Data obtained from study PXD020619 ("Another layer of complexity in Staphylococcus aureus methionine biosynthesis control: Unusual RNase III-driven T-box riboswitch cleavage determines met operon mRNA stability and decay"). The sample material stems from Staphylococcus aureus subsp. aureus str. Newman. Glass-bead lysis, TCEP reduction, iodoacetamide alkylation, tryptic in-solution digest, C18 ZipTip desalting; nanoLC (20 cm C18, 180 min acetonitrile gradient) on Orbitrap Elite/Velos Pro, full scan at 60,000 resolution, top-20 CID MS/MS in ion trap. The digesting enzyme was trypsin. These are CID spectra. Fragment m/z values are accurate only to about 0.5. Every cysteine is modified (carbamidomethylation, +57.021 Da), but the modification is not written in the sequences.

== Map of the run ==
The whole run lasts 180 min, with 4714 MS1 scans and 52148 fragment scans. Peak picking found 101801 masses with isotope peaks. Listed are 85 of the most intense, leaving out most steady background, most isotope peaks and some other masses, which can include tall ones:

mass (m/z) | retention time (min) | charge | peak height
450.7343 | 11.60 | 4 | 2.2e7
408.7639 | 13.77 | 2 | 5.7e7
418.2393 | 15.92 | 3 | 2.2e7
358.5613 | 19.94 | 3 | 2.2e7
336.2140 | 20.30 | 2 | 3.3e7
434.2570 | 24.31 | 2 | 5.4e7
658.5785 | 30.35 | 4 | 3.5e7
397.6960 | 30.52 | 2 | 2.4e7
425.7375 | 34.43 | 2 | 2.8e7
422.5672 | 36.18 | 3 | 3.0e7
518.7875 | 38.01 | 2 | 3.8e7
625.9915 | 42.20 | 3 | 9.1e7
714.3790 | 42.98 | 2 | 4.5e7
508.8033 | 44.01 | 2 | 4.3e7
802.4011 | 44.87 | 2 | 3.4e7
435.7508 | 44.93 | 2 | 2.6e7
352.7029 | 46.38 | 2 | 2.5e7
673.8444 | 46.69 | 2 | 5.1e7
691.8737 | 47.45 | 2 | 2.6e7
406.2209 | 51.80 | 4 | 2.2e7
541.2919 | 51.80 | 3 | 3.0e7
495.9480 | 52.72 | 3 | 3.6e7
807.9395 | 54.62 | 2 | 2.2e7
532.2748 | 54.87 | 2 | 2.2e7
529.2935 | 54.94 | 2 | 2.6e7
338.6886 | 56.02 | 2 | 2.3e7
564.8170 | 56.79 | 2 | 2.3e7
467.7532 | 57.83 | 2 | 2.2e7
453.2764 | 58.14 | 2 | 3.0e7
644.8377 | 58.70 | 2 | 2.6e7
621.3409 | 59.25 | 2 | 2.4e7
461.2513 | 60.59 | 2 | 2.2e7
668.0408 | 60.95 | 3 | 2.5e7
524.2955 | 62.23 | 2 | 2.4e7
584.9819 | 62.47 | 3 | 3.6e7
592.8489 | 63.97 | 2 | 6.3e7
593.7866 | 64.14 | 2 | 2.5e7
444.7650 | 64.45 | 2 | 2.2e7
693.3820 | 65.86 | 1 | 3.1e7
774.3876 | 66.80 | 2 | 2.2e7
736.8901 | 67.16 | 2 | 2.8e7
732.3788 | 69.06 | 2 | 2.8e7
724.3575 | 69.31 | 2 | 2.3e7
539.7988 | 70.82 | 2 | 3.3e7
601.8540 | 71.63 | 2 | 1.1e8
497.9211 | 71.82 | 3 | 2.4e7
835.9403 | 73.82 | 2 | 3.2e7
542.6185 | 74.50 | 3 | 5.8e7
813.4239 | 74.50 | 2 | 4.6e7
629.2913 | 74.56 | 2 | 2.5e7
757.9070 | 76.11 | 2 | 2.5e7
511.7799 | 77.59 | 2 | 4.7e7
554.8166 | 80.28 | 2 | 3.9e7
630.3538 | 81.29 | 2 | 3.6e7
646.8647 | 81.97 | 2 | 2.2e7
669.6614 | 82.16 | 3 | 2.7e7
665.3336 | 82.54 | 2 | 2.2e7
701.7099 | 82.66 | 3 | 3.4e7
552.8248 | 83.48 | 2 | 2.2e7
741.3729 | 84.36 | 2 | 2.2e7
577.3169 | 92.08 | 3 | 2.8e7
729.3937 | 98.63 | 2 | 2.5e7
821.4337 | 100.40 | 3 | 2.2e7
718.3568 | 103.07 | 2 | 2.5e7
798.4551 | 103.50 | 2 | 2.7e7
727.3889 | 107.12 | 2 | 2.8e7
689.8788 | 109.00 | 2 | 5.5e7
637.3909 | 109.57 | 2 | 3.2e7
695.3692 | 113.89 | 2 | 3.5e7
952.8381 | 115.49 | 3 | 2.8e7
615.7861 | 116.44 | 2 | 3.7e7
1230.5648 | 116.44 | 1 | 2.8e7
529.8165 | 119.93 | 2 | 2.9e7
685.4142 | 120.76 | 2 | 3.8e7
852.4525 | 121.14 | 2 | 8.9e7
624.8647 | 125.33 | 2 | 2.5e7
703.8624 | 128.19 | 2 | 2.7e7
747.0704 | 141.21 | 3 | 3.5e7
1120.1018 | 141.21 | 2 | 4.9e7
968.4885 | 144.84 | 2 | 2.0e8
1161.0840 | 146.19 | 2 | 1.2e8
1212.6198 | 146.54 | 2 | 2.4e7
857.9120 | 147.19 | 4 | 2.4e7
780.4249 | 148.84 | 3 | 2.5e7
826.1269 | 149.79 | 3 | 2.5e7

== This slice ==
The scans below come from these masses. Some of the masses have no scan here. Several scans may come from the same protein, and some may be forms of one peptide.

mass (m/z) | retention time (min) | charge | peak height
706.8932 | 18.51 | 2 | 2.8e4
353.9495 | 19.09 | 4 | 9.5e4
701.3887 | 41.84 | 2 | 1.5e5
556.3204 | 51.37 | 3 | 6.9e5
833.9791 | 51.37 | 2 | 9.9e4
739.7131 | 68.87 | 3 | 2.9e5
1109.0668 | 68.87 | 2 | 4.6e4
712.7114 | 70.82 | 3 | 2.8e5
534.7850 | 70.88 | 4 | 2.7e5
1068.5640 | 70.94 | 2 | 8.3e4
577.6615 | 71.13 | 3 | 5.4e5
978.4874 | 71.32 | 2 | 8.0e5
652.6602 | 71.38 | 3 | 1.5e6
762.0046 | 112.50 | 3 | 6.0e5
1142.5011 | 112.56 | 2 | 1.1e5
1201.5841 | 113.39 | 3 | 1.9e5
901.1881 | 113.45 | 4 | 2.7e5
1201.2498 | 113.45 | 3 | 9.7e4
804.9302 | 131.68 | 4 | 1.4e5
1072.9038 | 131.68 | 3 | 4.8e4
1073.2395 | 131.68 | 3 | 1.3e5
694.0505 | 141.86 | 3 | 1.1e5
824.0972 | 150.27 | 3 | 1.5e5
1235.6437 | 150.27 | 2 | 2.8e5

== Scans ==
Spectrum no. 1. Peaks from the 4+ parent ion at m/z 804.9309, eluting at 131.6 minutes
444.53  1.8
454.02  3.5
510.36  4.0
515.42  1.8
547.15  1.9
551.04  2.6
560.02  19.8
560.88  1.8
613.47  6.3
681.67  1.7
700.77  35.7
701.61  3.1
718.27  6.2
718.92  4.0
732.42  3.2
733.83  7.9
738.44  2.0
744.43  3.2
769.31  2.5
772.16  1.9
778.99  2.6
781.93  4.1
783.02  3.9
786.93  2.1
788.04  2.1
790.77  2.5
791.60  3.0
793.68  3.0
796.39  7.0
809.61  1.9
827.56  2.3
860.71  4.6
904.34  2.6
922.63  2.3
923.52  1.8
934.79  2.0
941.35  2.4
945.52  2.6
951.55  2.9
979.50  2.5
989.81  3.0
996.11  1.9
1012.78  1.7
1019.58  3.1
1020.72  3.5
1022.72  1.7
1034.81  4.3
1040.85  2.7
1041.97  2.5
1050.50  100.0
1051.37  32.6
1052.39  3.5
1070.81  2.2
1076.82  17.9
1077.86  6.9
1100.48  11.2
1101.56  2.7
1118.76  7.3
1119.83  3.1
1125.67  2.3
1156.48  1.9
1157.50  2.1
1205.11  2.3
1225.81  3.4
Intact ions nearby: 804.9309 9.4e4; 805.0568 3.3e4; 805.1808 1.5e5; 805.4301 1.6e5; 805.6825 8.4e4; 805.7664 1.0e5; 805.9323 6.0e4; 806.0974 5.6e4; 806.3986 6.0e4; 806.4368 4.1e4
Interpreted peaks:
- y19^2, 1050.50
- y19^3, 700.77
- b10, 1019.58
- b11 +V, 1118.76
- b11^2, 560.02
- b11-18, 1100.48
- b11-18 13C, 1101.56
- b11 13C, 1119.83
ID: GHMVEPSAPLVPIDDDTLLWINSGVATLKK, fairly high, 90%
Protein: Alanine--tRNA ligase (alaS, A6QHF9)

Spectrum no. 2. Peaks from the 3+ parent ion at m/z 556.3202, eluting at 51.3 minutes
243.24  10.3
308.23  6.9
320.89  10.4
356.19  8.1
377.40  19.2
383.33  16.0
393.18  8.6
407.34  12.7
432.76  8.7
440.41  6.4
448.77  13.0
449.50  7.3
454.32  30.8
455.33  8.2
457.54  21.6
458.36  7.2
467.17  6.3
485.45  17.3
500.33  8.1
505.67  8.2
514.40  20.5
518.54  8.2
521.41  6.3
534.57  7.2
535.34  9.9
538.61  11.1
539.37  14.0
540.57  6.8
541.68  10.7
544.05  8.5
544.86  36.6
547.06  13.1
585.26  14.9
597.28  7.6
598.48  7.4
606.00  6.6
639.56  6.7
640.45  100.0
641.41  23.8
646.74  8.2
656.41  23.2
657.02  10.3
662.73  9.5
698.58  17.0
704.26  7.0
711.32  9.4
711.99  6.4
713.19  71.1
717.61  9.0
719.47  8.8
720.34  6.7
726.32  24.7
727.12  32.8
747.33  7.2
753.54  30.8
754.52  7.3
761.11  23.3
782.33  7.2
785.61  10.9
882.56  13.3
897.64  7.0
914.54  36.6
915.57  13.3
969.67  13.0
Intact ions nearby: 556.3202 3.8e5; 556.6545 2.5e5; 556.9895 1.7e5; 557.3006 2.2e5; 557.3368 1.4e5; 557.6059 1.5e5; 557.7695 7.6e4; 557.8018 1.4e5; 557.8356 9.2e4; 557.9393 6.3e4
Interpreted peaks:
- y3 +HVK, 383.33
- y4 +A, 454.32
- y6 +SV, 640.45
- y6^2, 320.89
- y7 +I, 753.54
- y7^2, 377.40
- y8 +E, 882.56
- y9 +S, 969.67
- y9^2, 485.45
- y11^2 +QL, 606.00
- y12^2 +T, 656.41
- y13^2 +L, 713.19
- b2 +NK, 243.24
- b6, 698.58
- b7 +S, 785.61
- b8 +E, 914.54
- b9^2 +I, 514.40
- b14^2, 761.11
- b4-17, 440.41
- b8-18^2, 448.77
- y4 13C, 455.33
- y6 13C, 641.41
- y7 13C, 754.52
- b8 13C, 915.57
ID: NKLTQLSEISVAHVK, high, 99%
Protein: 5'-methylthioadenosine/S-adenosylhomocysteine nucleosidase (mtnN, A6QHE1)

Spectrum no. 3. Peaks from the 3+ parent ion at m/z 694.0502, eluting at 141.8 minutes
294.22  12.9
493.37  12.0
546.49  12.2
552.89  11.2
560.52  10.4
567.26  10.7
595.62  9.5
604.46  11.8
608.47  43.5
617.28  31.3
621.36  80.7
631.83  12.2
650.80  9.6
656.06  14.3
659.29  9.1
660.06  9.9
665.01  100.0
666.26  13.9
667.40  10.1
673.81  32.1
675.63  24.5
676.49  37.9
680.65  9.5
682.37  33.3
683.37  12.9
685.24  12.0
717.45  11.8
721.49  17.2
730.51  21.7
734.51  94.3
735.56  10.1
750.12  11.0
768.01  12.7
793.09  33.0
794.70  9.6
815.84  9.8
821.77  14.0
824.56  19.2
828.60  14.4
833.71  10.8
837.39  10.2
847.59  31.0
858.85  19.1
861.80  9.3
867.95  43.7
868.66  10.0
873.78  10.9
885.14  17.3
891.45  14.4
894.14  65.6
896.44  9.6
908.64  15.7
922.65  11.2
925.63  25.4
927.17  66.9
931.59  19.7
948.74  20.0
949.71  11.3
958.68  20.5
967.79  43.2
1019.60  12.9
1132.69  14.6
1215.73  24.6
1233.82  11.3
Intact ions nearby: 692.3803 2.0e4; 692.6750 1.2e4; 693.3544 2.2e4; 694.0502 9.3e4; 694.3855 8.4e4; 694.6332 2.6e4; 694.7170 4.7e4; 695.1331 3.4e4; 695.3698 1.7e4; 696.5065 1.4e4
Interpreted peaks:
- y2 +FK, 294.22
- y4 +QA, 493.37
- y5 +Q, 621.36
- y6 +L, 734.51
- y7 +I, 847.59
- y8 +T, 948.74
- y13^2, 768.01
- y14^2 +L, 824.56
- b5, 546.49
- b9, 1019.60
- b10 +L, 1132.69
- b10^2, 567.26
- b11 +T, 1233.82
- b11^2, 617.28
- b12^2 +I, 673.81
- b13^2 +L, 730.51
- b14^2 +Q, 794.70
- b15^2 +Q, 858.85
- b16^2 +A, 894.14
- b17^2 +F, 967.79
- y5-17, 604.46
- b11-18, 1215.73
- b11-18^2, 608.47
- b13-18^2, 721.49
- b16-18^2, 885.14
- b17-18^2, 958.68
- y12^2 or y6-17, 717.45
- y16^2 or y8-17, 931.59
- y6 13C, 735.56
- y8 13C, 949.71
ID: AFDVLTKDELTILQQAFK, high, 99%
Protein: MarR family regulatory protein (NWMN_2418, A0A0H3KAK7)

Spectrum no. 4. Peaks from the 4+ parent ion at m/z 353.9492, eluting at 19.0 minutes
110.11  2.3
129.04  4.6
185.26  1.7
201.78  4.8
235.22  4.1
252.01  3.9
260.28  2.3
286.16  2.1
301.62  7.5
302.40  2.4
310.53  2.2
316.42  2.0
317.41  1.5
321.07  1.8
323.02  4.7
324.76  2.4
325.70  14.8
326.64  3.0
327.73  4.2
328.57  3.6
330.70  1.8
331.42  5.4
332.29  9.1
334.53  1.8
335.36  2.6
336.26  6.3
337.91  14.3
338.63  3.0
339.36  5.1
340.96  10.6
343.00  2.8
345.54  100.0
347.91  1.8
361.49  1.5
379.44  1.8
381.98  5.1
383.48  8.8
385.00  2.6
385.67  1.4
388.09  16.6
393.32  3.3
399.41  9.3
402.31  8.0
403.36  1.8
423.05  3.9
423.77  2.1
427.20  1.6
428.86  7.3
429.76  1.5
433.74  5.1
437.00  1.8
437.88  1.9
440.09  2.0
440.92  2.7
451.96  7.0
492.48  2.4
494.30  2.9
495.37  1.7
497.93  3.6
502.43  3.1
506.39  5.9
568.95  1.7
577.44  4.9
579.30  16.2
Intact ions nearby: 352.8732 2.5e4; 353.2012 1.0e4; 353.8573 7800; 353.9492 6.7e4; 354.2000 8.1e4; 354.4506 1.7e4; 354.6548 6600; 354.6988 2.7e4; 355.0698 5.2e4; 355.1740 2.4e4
Interpreted peaks:
- y2 +LK, 260.28
- y3 +A, 331.42
- y4 +A, 402.31
- y7^2 +LLH, 383.48
- y11^3, 388.09
- b3 +NHS, 339.36
- Imm-H, 110.11
- y4 13C, 403.36
ID: NHSATHLLHAALK, high, 99%
Protein: Alanine--tRNA ligase (alaS, A6QHF9)

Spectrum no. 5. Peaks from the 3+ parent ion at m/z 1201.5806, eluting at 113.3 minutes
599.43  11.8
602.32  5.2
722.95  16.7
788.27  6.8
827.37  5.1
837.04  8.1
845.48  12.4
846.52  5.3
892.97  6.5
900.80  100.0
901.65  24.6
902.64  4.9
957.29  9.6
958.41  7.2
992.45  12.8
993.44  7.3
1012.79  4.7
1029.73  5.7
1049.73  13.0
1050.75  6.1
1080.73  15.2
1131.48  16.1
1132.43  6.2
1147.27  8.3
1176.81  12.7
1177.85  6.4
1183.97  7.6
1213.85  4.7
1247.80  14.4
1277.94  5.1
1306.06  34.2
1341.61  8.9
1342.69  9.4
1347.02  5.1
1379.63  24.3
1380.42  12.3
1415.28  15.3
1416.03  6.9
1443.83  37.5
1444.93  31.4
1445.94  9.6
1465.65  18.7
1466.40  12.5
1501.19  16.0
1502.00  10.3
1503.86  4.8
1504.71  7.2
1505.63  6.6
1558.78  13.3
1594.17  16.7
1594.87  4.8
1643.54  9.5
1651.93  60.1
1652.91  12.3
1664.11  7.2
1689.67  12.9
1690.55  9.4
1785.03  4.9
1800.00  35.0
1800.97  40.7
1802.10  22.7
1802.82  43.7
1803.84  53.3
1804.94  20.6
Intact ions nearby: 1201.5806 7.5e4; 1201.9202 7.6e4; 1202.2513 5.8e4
Interpreted peaks:
- y5, 599.43
- y9, 1029.73
- y10 +F, 1176.81
- y11 +A, 1247.80
- y13 +PV, 1443.83
- y14^2 +M, 788.27
- y16^2 +PQ[+0.9840], 900.80
- y20^2, 1131.48
- y22^2 +YE, 1277.94
- y23^2 +G, 1306.06
- y24^2 +F, 1379.63
- y25^2 +A, 1415.28
- y26^2 +T, 1465.65
- y27^2 +A, 1501.19
- y28^2 +D, 1558.78
- y29^2 +A, 1594.17
- y30^2 +D, 1651.93
- b5, 602.32
- b9, 992.45
- b12 +GYE, 1341.61
- b13 +Y, 1504.71
- b15 +GQ, 1689.67
- b16 +I, 1802.82
- b19^2 +PQ[+0.9840]M, 1080.73
- b8-18, 827.37
- b24-18^2, 1342.69
- b8 or b15^2, 845.48
- b9 13C, 993.44
- y10 13C, 1177.85
- y13 13C, 1444.93
- b13 13C, 1505.63
- b15 13C, 1690.55
- b16 13C, 1803.84
ID: YHDADATAFGYEYGQIPQ[+0.9840]MPVAFQSSKPLIEK, medium, 65%; alternatively YHDADATAFGYEYGQ[+0.9840]IPQMPVAFQSSKPLIEK, very low, 15%; alternatively YHDADATAFGYEYGQIPQMPVAFQ[+0.9840]SSKPLIEK, very low, 5%; alternatively other, very low, 15%
Protein: 5'-methylthioadenosine/S-adenosylhomocysteine nucleosidase (mtnN, A6QHE1)

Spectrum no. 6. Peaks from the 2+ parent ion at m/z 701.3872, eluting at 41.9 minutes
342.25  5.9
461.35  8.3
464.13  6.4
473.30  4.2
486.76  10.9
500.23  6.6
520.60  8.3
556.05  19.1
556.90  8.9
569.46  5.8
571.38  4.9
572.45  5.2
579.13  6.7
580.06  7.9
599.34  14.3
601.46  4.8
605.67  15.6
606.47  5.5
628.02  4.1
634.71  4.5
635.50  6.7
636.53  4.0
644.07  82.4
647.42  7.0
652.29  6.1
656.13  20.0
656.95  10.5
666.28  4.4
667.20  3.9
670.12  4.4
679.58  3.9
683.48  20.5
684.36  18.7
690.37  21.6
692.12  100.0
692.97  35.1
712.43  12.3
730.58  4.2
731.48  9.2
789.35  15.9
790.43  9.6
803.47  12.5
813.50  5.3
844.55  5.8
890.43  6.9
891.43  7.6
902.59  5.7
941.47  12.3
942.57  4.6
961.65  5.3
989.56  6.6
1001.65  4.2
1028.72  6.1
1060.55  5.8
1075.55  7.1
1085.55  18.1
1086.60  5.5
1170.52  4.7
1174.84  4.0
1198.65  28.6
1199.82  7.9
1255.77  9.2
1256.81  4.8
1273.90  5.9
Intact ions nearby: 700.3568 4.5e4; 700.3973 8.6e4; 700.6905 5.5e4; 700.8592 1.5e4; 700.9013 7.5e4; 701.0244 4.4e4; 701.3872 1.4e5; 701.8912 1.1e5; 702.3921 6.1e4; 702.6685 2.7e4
Interpreted peaks:
- y5, 461.35
- y7 +TQ, 690.37
- y8 +I, 803.47
- y9 +V, 902.59
- y10 +V, 1001.65
- y12^2 +RE, 644.07
- b4, 500.23
- b5 +V, 599.34
- b6 +I, 712.43
- b7 +T, 813.50
- b8 +Q, 941.47
- b10 +SG, 1085.55
- b11 +I, 1198.65
- b12 +G, 1255.77
- prec-18^2, 692.12
- b8 13C, 942.57
- b10 13C, 1086.60
- b11 13C, 1199.82
- b12 13C, 1256.81
ID: DREVVITQSGIGK, high, 99%
Protein: 5'-methylthioadenosine/S-adenosylhomocysteine nucleosidase (mtnN, A6QHE1)

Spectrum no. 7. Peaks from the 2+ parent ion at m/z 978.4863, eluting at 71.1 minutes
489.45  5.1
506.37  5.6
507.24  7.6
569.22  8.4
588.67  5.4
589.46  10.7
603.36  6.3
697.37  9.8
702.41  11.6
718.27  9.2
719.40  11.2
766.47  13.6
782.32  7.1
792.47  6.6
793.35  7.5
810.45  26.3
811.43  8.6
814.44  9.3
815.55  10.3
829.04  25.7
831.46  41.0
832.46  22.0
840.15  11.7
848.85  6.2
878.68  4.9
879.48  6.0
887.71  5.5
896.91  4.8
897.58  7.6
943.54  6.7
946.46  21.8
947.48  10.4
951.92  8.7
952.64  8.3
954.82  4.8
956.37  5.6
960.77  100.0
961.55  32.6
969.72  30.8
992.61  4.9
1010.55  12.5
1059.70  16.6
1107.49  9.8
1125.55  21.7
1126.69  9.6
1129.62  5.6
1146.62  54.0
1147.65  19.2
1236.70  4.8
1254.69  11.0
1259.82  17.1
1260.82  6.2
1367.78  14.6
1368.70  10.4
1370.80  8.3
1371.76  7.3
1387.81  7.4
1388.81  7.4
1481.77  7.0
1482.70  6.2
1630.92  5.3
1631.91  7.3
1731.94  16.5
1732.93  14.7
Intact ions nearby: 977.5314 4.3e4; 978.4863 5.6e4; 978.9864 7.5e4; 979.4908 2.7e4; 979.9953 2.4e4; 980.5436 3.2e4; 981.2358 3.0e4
Interpreted peaks:
- y5, 589.46
- y6 +I, 702.41
- y7 +E, 831.46
- y8 +D, 946.46
- y9 +L, 1059.70
- y10 +S, 1146.62
- y11 +L, 1259.82
- y12 +Q, 1387.81
- y14 +NE, 1630.92
- y15 +T, 1731.94
- b5, 569.22
- b6 +Q, 697.37
- b7 +L, 810.45
- b8 +S, 897.58
- b9 +L, 1010.55
- b10 +D, 1125.55
- b11 +E, 1254.69
- b12 +I, 1367.78
- b13 +N, 1481.77
- y7-17, 814.44
- y10-17, 1129.62
- y12-17, 1370.80
- b7-18, 792.47
- b7-17, 793.35
- b8-18, 879.48
- b9-18, 992.61
- b10-18, 1107.49
- b11-18, 1236.70
- a7, 782.32
- prec-18^2, 969.72
- b7 13C, 811.43
- y7 13C, 832.46
- y8 13C, 947.48
- b10 13C, 1126.69
- y10 13C, 1147.65
- y11 13C, 1260.82
- b12 13C, 1368.70
- y12-17 13C, 1371.76
- y12 13C, 1388.81
- b13 13C, 1482.70
- y15 13C, 1732.93
ID: HSTNEQLSLDEINNTIK, high, 99%
Protein: Divalent metal cation transporter MntH (mntH, A6QFW1)

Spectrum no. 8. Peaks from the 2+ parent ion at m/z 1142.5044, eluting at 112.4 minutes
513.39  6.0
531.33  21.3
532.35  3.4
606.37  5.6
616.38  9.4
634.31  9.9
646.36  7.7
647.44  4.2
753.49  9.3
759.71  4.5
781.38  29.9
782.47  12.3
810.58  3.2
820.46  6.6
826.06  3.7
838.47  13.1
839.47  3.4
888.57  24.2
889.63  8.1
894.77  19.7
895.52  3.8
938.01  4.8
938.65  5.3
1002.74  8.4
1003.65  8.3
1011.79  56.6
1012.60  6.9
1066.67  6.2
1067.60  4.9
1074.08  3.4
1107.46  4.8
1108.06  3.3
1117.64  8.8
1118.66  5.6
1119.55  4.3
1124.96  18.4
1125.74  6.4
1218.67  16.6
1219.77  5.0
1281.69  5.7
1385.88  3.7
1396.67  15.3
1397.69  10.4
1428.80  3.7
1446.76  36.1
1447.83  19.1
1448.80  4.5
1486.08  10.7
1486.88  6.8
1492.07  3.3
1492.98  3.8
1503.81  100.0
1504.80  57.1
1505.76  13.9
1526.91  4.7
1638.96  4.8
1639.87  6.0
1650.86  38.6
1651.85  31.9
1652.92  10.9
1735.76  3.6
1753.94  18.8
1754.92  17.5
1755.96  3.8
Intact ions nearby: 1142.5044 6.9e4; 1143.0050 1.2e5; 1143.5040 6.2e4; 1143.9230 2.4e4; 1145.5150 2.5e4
Interpreted peaks:
- y4, 531.33
- y5 +D, 646.36
- y7 +EI, 888.57
- y9 +ND, 1117.64
- y10 +T, 1218.67
- y12 +PM, 1446.76
- y13 +G, 1503.81
- y14 +F, 1650.86
- y14^2, 826.06
- y15^2 +H, 894.77
- y16^2 +S, 938.01
- y17^2 +F, 1011.79
- b5, 634.31
- b6 +F, 781.38
- b7 +G, 838.47
- b9 +PM, 1066.67
- b11 +TN, 1281.69
- b12 +D, 1396.67
- b15 +EID, 1753.94
- y4-18, 513.39
- y12-18, 1428.80
- y17-18^2, 1002.74
- b5-18, 616.38
- b7-18, 820.46
- b15-18, 1735.76
- a5, 606.37
- a6, 753.49
- a7, 810.58
- y4 13C, 532.35
- y5 13C, 647.44
- b6 13C, 782.47
- b7 13C, 839.47
- y7 13C, 889.63
- b9 13C, 1067.60
- y9 13C, 1118.66
- y10 13C, 1219.77
- b12 13C, 1397.69
- y12 13C, 1447.83
- y13 13C, 1504.80
- y14 13C, 1651.85
- b15 13C, 1754.92
ID: FDFSHFGPMTNDEIDQVER, high, 99%
Protein: Alanine--tRNA ligase (alaS, A6QHF9)

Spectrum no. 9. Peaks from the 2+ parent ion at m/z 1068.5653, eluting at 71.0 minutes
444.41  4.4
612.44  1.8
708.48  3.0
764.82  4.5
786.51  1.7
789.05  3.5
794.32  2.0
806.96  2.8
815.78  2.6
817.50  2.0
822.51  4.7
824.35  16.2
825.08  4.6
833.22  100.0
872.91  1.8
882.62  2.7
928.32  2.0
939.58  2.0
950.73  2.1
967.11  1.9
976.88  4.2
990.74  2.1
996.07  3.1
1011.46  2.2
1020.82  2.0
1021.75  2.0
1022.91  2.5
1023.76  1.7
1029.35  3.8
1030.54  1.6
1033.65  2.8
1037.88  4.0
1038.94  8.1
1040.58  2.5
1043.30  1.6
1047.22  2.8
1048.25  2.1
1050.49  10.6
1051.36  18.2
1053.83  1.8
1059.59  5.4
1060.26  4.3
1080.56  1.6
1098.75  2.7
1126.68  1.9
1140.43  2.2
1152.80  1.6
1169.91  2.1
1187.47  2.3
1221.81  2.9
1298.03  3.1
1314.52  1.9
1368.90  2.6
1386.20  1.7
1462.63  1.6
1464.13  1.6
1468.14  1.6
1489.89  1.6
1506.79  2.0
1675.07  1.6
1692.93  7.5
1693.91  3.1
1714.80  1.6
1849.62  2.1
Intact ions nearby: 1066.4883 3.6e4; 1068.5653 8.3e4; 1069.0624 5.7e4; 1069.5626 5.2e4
Interpreted peaks:
- y15^2, 833.22
- b7, 708.48
- b8 +N, 822.51
- b9 +Q, 950.73
- b15, 1506.79
- b17 +AD, 1692.93
- y9-18, 1040.58
- y10-17, 1098.75
- y15-18^2, 824.35
- a11, 1050.49
- prec-18^2, 1059.59
- b17 13C, 1693.91
ID: SVLGDHVNQAGSLVEADRLR, fairly high, 90%
Protein: Alanine--tRNA ligase (alaS, A6QHF9)

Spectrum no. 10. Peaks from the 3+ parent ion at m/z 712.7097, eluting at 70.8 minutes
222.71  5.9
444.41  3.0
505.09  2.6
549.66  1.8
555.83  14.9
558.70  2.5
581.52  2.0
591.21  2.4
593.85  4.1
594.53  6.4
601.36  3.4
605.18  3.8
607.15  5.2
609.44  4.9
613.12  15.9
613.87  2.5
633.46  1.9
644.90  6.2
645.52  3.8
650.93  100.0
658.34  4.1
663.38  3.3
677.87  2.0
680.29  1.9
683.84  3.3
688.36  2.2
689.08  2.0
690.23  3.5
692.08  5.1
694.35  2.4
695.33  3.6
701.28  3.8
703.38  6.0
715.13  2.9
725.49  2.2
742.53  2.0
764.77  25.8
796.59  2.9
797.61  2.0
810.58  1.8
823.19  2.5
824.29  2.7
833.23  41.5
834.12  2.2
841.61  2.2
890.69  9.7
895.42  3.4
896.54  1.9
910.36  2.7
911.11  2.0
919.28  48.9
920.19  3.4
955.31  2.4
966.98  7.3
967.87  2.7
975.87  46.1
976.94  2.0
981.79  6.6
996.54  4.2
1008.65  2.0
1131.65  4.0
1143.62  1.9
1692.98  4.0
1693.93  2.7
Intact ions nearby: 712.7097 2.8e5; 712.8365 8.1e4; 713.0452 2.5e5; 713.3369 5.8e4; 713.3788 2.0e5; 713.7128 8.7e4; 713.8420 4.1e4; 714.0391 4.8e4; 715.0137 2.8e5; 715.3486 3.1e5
Interpreted peaks:
- y3 +RLR, 444.41
- y3^2, 222.71
- y11^2, 593.85
- y13^2 +NQ, 715.13
- y14^2 +V, 764.77
- y15^2 +H, 833.23
- y15^3, 555.83
- y16^2 +D, 890.69
- y17^2 +G, 919.28
- y17^3, 613.12
- y18^2 +L, 975.87
- y18^3, 650.93
- b6, 609.44
- b17, 1692.98
- b19^2 +RL, 981.79
- b6-18, 591.21
- b17 13C, 1693.93
ID: SVLGDHVNQAGSLVEADRLR, high, 99%
Protein: Alanine--tRNA ligase (alaS, A6QHF9)

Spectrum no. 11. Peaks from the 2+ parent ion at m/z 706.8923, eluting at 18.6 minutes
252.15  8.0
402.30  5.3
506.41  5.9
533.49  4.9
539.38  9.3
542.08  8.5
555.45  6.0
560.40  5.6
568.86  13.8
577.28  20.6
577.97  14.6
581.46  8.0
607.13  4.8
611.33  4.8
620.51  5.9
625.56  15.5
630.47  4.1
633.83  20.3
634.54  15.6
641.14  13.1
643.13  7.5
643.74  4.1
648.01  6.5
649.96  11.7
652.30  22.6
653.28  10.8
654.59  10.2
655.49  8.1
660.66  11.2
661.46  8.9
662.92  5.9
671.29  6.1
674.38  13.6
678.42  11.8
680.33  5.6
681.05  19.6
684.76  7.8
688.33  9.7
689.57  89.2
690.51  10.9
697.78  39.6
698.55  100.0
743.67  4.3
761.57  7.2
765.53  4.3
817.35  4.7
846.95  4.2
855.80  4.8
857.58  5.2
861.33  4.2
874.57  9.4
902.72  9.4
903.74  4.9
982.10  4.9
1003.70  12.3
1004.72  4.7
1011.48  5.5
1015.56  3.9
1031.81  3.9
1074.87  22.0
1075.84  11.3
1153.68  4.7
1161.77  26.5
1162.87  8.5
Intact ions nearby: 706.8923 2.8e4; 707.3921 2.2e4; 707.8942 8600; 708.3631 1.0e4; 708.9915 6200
Interpreted peaks:
- y4, 402.30
- y5 +H, 539.38
- y6 +L, 652.30
- y7 +L, 765.53
- y8 +H, 902.72
- y9 +T, 1003.70
- y10 +A, 1074.87
- y11 +S, 1161.77
- y11^2, 581.46
- y12^2 +H, 649.96
- b2 +NH, 252.15
- b7, 761.57
- b8 +L, 874.57
- b9 +H, 1011.48
- b10^2 +A, 542.08
- b11 +A, 1153.68
- y12-18^2, 641.14
- b6-18, 630.47
- b8-17, 857.58
- prec-18^2, 697.78
- y6 13C, 653.28
- y8 13C, 903.74
- y9 13C, 1004.72
- y10 13C, 1075.84
- y11 13C, 1162.87
ID: NHSATHLLHAALK, high, 99%
Protein: Alanine--tRNA ligase (alaS, A6QHF9)

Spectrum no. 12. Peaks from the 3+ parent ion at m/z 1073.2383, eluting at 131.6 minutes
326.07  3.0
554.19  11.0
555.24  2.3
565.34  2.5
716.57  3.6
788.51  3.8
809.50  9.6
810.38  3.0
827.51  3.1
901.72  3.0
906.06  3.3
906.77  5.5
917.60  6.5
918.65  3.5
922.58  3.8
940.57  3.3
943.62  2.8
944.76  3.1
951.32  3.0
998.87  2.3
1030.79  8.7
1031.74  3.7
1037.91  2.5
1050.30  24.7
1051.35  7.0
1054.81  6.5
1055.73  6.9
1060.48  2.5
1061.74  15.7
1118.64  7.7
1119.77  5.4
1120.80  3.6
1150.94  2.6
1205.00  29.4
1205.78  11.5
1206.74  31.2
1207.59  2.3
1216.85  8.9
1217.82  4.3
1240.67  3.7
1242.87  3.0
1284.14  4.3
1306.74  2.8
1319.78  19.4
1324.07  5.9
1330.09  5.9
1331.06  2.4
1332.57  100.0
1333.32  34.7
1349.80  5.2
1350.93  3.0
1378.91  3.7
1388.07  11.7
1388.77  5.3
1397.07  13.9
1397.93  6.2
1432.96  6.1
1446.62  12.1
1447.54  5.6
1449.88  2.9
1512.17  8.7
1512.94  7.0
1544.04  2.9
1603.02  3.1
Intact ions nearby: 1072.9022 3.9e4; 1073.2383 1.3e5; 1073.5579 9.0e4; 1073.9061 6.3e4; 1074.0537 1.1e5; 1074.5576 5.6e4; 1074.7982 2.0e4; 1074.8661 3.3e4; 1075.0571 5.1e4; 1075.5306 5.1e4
Interpreted peaks:
- y7, 716.57
- y9 +NS, 917.60
- y10 +I, 1030.79
- y11 +W, 1216.85
- y14 +TLL, 1544.04
- y19^2, 1050.30
- y22^2 +PLV, 1205.00
- y25^2 +PSA, 1332.57
- y26^2 +E, 1397.07
- y27^2 +V, 1446.62
- y28^2 +M, 1512.17
- b5, 554.19
- b8 +PSA, 809.50
- b11 +PLV, 1118.64
- b18^2, 944.76
- b21^2 +LWI, 1150.94
- y26-18^2, 1388.07
- b5 13C, 555.24
- b8 13C, 810.38
- y9 13C, 918.65
- y10 13C, 1031.74
- b11 13C, 1119.77
- y11 13C, 1217.82
ID: GHMVEPSAPLVPIDDDTLLWINSGVATLKK via the M+1 peak, medium, 80%; alternatively GHMVEPSAPLVPIDDDTLLWIN[+0.9840]SGVATLKK, very low, 15%
Protein: Alanine--tRNA ligase (alaS, A6QHF9)

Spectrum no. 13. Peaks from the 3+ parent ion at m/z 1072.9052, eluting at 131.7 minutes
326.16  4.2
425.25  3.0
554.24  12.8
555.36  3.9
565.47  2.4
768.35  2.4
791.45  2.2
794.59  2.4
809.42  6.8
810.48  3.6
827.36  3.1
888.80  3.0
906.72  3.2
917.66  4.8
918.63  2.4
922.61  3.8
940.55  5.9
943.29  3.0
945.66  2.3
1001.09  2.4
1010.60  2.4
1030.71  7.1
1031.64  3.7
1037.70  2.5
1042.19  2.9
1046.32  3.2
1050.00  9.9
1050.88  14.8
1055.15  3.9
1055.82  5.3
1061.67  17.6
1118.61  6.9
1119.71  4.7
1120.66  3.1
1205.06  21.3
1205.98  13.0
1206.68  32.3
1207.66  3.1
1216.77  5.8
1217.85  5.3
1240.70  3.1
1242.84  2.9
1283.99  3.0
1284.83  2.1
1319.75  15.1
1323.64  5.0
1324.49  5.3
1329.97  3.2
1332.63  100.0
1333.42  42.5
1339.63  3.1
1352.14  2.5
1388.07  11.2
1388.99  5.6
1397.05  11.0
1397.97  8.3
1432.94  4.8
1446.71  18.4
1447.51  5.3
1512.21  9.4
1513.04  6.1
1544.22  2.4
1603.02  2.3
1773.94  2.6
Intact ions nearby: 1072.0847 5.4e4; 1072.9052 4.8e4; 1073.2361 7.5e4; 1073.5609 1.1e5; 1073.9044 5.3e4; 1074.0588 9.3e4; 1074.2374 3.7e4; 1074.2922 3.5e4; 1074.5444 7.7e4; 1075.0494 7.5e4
Interpreted peaks:
- y9, 917.66
- y10 +I, 1030.71
- y11 +W, 1216.77
- y12 +L, 1329.97
- y16, 1773.94
- y19^2 +PID, 1050.00
- y22^2 +PLV, 1205.06
- y24^2 +SA, 1283.99
- y25^2 +P, 1332.63
- y26^2 +E, 1397.05
- y27^2 +V, 1446.71
- y28^2 +M, 1512.21
- b3 +GHM, 326.16
- b4 +V, 425.25
- b5 +E, 554.24
- b8 +PSA, 809.42
- b11 +PLV, 1118.61
- b19^2, 1001.09
- y26-18^2, 1388.07
- b8-18, 791.45
- b5 13C, 555.36
- b8 13C, 810.48
- y9 13C, 918.63
- y10 13C, 1031.64
- b11 13C, 1119.71
- y11 13C, 1217.85
ID: GHMVEPSAPLVPIDDDTLLWINSGVATLKK, high, 99%
Protein: Alanine--tRNA ligase (alaS, A6QHF9)

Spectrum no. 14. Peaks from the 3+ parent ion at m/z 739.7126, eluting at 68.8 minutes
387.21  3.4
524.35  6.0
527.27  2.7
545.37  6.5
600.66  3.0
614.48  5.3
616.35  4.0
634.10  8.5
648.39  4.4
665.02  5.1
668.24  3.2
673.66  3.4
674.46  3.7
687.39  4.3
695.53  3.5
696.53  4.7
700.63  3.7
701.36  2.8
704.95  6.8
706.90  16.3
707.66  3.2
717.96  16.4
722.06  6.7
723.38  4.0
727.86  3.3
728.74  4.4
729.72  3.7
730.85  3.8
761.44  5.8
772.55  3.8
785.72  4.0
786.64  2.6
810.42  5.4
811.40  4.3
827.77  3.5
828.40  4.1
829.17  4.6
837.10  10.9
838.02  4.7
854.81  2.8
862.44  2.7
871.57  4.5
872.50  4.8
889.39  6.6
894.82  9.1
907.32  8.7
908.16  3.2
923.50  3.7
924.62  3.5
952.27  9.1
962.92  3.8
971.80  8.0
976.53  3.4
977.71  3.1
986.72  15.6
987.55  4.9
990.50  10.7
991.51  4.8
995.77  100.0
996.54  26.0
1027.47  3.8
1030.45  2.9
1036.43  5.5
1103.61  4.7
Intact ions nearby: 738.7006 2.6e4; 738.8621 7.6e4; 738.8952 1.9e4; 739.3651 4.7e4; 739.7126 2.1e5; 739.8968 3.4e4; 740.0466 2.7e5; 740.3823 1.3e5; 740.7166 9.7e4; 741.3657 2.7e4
Interpreted peaks:
- y5, 648.39
- y6 +L, 761.44
- y7 +Q, 889.39
- y8 +T, 990.50
- y9 +L, 1103.61
- y10^2 +K, 616.35
- y14^2, 837.10
- y15^2 +D, 894.82
- y16^2 +D, 952.27
- y17^2 +S, 995.77
- y18^3 +K, 706.90
- b5, 545.37
- b8 +QVV, 871.57
- b16^2, 907.32
- y7-17, 872.50
- b5-18, 527.27
- y17-18^2 or b9, 986.72
- y8 13C, 991.51
ID: VKSDDQVVDKLTQLQDEEK, high, 99%
Protein: Alanine--tRNA ligase (alaS, A6QHF9)

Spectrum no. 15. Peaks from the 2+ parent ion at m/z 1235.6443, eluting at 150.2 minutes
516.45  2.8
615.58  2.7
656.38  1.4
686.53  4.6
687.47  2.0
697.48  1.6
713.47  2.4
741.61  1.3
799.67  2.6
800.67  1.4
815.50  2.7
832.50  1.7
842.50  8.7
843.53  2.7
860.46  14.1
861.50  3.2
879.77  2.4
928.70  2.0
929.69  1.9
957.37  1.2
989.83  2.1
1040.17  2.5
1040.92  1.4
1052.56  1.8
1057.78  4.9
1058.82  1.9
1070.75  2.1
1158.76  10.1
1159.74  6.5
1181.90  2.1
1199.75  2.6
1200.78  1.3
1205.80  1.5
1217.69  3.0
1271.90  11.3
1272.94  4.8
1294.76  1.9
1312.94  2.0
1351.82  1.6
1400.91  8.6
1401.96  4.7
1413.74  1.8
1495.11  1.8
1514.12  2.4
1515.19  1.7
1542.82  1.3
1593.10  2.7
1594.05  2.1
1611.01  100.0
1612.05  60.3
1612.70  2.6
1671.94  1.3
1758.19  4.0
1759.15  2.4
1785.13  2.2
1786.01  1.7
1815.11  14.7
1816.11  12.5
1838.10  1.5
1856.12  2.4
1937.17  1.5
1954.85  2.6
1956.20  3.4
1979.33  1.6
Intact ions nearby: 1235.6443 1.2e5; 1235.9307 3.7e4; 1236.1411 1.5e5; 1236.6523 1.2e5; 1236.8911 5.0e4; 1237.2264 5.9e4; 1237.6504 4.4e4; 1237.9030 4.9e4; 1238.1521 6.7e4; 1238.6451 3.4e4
Interpreted peaks:
- y5, 516.45
- y6 +V, 615.58
- y7 +A, 686.53
- y8 +I, 799.67
- y9 +E, 928.70
- y10 +E, 1057.78
- y11 +T, 1158.76
- y12 +L, 1271.90
- y13 +E, 1400.91
- y14 +I, 1514.12
- y15 +P, 1611.01
- y16 +F, 1758.19
- y16^2, 879.77
- y17 +G, 1815.11
- y18^2 +Y, 989.83
- y19^2 +T, 1040.17
- b5, 656.38
- b6 +G, 713.47
- b7 +F, 860.46
- b9 +PI, 1070.75
- b10 +E, 1199.75
- b11 +L, 1312.94
- b13 +TE, 1542.82
- b14 +E, 1671.94
- b15 +I, 1785.13
- b16 +A, 1856.12
- y15-18, 1593.10
- b7-18, 842.50
- b11-18, 1294.76
- y7 13C, 687.47
- y8 13C, 800.67
- b7-18 13C, 843.53
- b7 13C, 861.50
- y10 13C, 1058.82
- y11 13C, 1159.74
- b10 13C, 1200.78
- y12 13C, 1272.94
- y13 13C, 1401.96
- y14 13C, 1515.19
- y15 13C, 1612.05
- y16 13C, 1759.15
- b15 13C, 1786.01
- y17 13C, 1816.11
ID: LYDTYGFPIELTEEIAVQAGLK, high, 99%
Protein: Alanine--tRNA ligase (alaS, A6QHF9)

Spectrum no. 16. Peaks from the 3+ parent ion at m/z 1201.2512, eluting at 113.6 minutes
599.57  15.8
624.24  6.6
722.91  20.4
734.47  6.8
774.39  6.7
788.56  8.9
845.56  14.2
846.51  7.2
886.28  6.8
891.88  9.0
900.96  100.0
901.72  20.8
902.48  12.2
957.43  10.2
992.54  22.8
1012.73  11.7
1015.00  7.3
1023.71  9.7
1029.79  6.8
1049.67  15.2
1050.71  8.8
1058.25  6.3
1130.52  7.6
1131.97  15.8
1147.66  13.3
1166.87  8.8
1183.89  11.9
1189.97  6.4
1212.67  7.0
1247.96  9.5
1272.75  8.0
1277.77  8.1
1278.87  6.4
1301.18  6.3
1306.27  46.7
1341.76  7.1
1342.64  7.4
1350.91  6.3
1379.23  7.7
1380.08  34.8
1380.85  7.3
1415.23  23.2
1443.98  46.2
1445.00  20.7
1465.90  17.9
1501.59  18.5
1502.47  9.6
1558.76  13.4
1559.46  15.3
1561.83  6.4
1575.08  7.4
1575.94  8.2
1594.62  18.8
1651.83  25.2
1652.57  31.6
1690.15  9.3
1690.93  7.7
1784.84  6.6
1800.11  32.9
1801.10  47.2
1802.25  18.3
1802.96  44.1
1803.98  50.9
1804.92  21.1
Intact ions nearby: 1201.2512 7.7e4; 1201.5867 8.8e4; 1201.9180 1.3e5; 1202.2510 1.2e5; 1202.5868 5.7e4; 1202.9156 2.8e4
Interpreted peaks:
- y5, 599.57
- y8 +SSK, 901.72
- y9 +Q, 1029.79
- y11 +AF, 1247.96
- y13 +PV, 1443.98
- y14 +M, 1575.08
- y16 +PQ, 1800.11
- y16^2, 900.96
- y17^2 +I, 957.43
- y24^2, 1379.23
- y28^2, 1558.76
- b7, 774.39
- b8 +A, 845.56
- b9 +F, 992.54
- b11 +GY, 1212.67
- b12 +E, 1341.76
- b14 +YG, 1561.83
- b16 +QI, 1802.96
- y16-18^2, 891.88
- b16-18, 1784.84
- y9-17 or y18-17^2, 1012.73
- b10 or y19^2, 1049.67
- b8 13C, 846.51
- y13 13C, 1445.00
- y14 13C, 1575.94
- b16 13C, 1803.98
ID: YHDADATAFGYEYGQIPQMPVAFQSSKPLIEK, high, 99%
Protein: 5'-methylthioadenosine/S-adenosylhomocysteine nucleosidase (mtnN, A6QHE1)

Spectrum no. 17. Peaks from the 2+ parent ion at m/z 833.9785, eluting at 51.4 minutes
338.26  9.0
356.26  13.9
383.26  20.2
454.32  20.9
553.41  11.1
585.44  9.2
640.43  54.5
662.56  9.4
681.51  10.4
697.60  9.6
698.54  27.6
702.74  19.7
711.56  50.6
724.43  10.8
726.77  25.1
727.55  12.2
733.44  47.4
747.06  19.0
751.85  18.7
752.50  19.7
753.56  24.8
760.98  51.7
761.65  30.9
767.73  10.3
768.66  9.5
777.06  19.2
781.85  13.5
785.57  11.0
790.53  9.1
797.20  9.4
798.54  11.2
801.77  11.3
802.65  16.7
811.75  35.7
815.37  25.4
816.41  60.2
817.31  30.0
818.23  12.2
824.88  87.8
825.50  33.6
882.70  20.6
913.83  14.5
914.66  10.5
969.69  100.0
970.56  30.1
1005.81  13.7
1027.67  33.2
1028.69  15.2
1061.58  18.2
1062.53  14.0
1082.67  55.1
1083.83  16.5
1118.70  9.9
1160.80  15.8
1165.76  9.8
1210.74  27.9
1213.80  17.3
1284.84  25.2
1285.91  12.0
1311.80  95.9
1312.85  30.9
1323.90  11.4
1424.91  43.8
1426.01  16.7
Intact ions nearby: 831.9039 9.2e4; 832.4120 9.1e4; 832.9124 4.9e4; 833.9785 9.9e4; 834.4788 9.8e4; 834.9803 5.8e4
Same neutral mass as scan 2, at another charge and at about the same time. Shared peaks include that scan's b7, b14^2, y3, y4, y6, y7, y8 and y9.
Interpreted peaks:
- y3 +HVK, 383.26
- y4 +A, 454.32
- y5 +V, 553.41
- y6 +S, 640.43
- y7 +I, 753.56
- y8 +E, 882.70
- y9 +S, 969.69
- y10 +L, 1082.67
- y11 +Q, 1210.74
- y12 +T, 1311.80
- y13 +L, 1424.91
- y14^2 +K, 777.06
- b3 +NKL, 356.26
- b5 +TQ, 585.44
- b6 +L, 698.54
- b7 +S, 785.57
- b9 +EI, 1027.67
- b11 +SV, 1213.80
- b12 +A, 1284.84
- b13^2 +H, 711.56
- b14^2 +V, 760.98
- b3-18, 338.26
- b6-17, 681.51
- prec-18^2, 824.88
- y9 13C, 970.56
- b9 13C, 1028.69
- y10 13C, 1083.83
- b12 13C, 1285.91
- y12 13C, 1312.85
- y13 13C, 1426.01
ID: NKLTQLSEISVAHVK, high, 99%
Protein: 5'-methylthioadenosine/S-adenosylhomocysteine nucleosidase (mtnN, A6QHE1)

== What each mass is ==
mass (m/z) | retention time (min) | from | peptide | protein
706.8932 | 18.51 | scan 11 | NHSATHLLHAALK | alaS
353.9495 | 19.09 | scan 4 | NHSATHLLHAALK | alaS
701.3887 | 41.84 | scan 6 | DREVVITQSGIGK | mtnN
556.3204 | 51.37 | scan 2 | NKLTQLSEISVAHVK | mtnN
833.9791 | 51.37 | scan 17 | NKLTQLSEISVAHVK | mtnN
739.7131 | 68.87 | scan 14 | VKSDDQVVDKLTQLQDEEK | alaS
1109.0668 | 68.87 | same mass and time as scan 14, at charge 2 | VKSDDQVVDKLTQLQDEEK | alaS
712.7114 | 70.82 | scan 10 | SVLGDHVNQAGSLVEADRLR | alaS
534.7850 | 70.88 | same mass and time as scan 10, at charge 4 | SVLGDHVNQAGSLVEADRLR | alaS
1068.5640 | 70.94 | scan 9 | SVLGDHVNQAGSLVEADRLR | alaS
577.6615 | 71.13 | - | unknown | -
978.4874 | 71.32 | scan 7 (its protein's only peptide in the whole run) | HSTNEQLSLDEINNTIK | mntH (rests on one peptide)
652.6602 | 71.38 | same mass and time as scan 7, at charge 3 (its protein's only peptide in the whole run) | HSTNEQLSLDEINNTIK | mntH (rests on one peptide)
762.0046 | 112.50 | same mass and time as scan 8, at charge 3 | FDFSHFGPMTNDEIDQVER | alaS
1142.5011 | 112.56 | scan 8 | FDFSHFGPMTNDEIDQVER | alaS
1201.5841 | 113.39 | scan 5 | YHDADATAFGYEYGQIPQ[+0.9840]MPVAFQSSKPLIEK (site uncertain) | mtnN
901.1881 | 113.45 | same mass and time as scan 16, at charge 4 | YHDADATAFGYEYGQIPQMPVAFQSSKPLIEK | mtnN
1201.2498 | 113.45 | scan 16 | YHDADATAFGYEYGQIPQMPVAFQSSKPLIEK | mtnN
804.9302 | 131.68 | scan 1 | GHMVEPSAPLVPIDDDTLLWINSGVATLKK | alaS
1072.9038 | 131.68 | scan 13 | GHMVEPSAPLVPIDDDTLLWINSGVATLKK | alaS
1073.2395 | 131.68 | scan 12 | GHMVEPSAPLVPIDDDTLLWINSGVATLKK via the M+1 peak (uncertain) | alaS
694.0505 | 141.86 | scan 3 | AFDVLTKDELTILQQAFK | MarR family regulatory protein (A0A0H3KAK7)
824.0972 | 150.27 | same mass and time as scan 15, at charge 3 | LYDTYGFPIELTEEIAVQAGLK | alaS
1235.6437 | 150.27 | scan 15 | LYDTYGFPIELTEEIAVQAGLK | alaS

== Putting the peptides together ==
- Scans 1, 4, 8, 9, 10, 11, 12, 13, 14 and 15: 6 peptides of Alanine--tRNA ligase (alaS, A6QHF9). These scans cover residues 21-50, 394-415, 564-615 and 724-742 of its 876 residues.
- Scans 2, 5, 6, 16 and 17: 3 peptides of 5'-methylthioadenosine/S-adenosylhomocysteine nucleosidase (mtnN, A6QHE1). These scans cover residues 17-31, 39-51 and 96-127 of its 228 residues.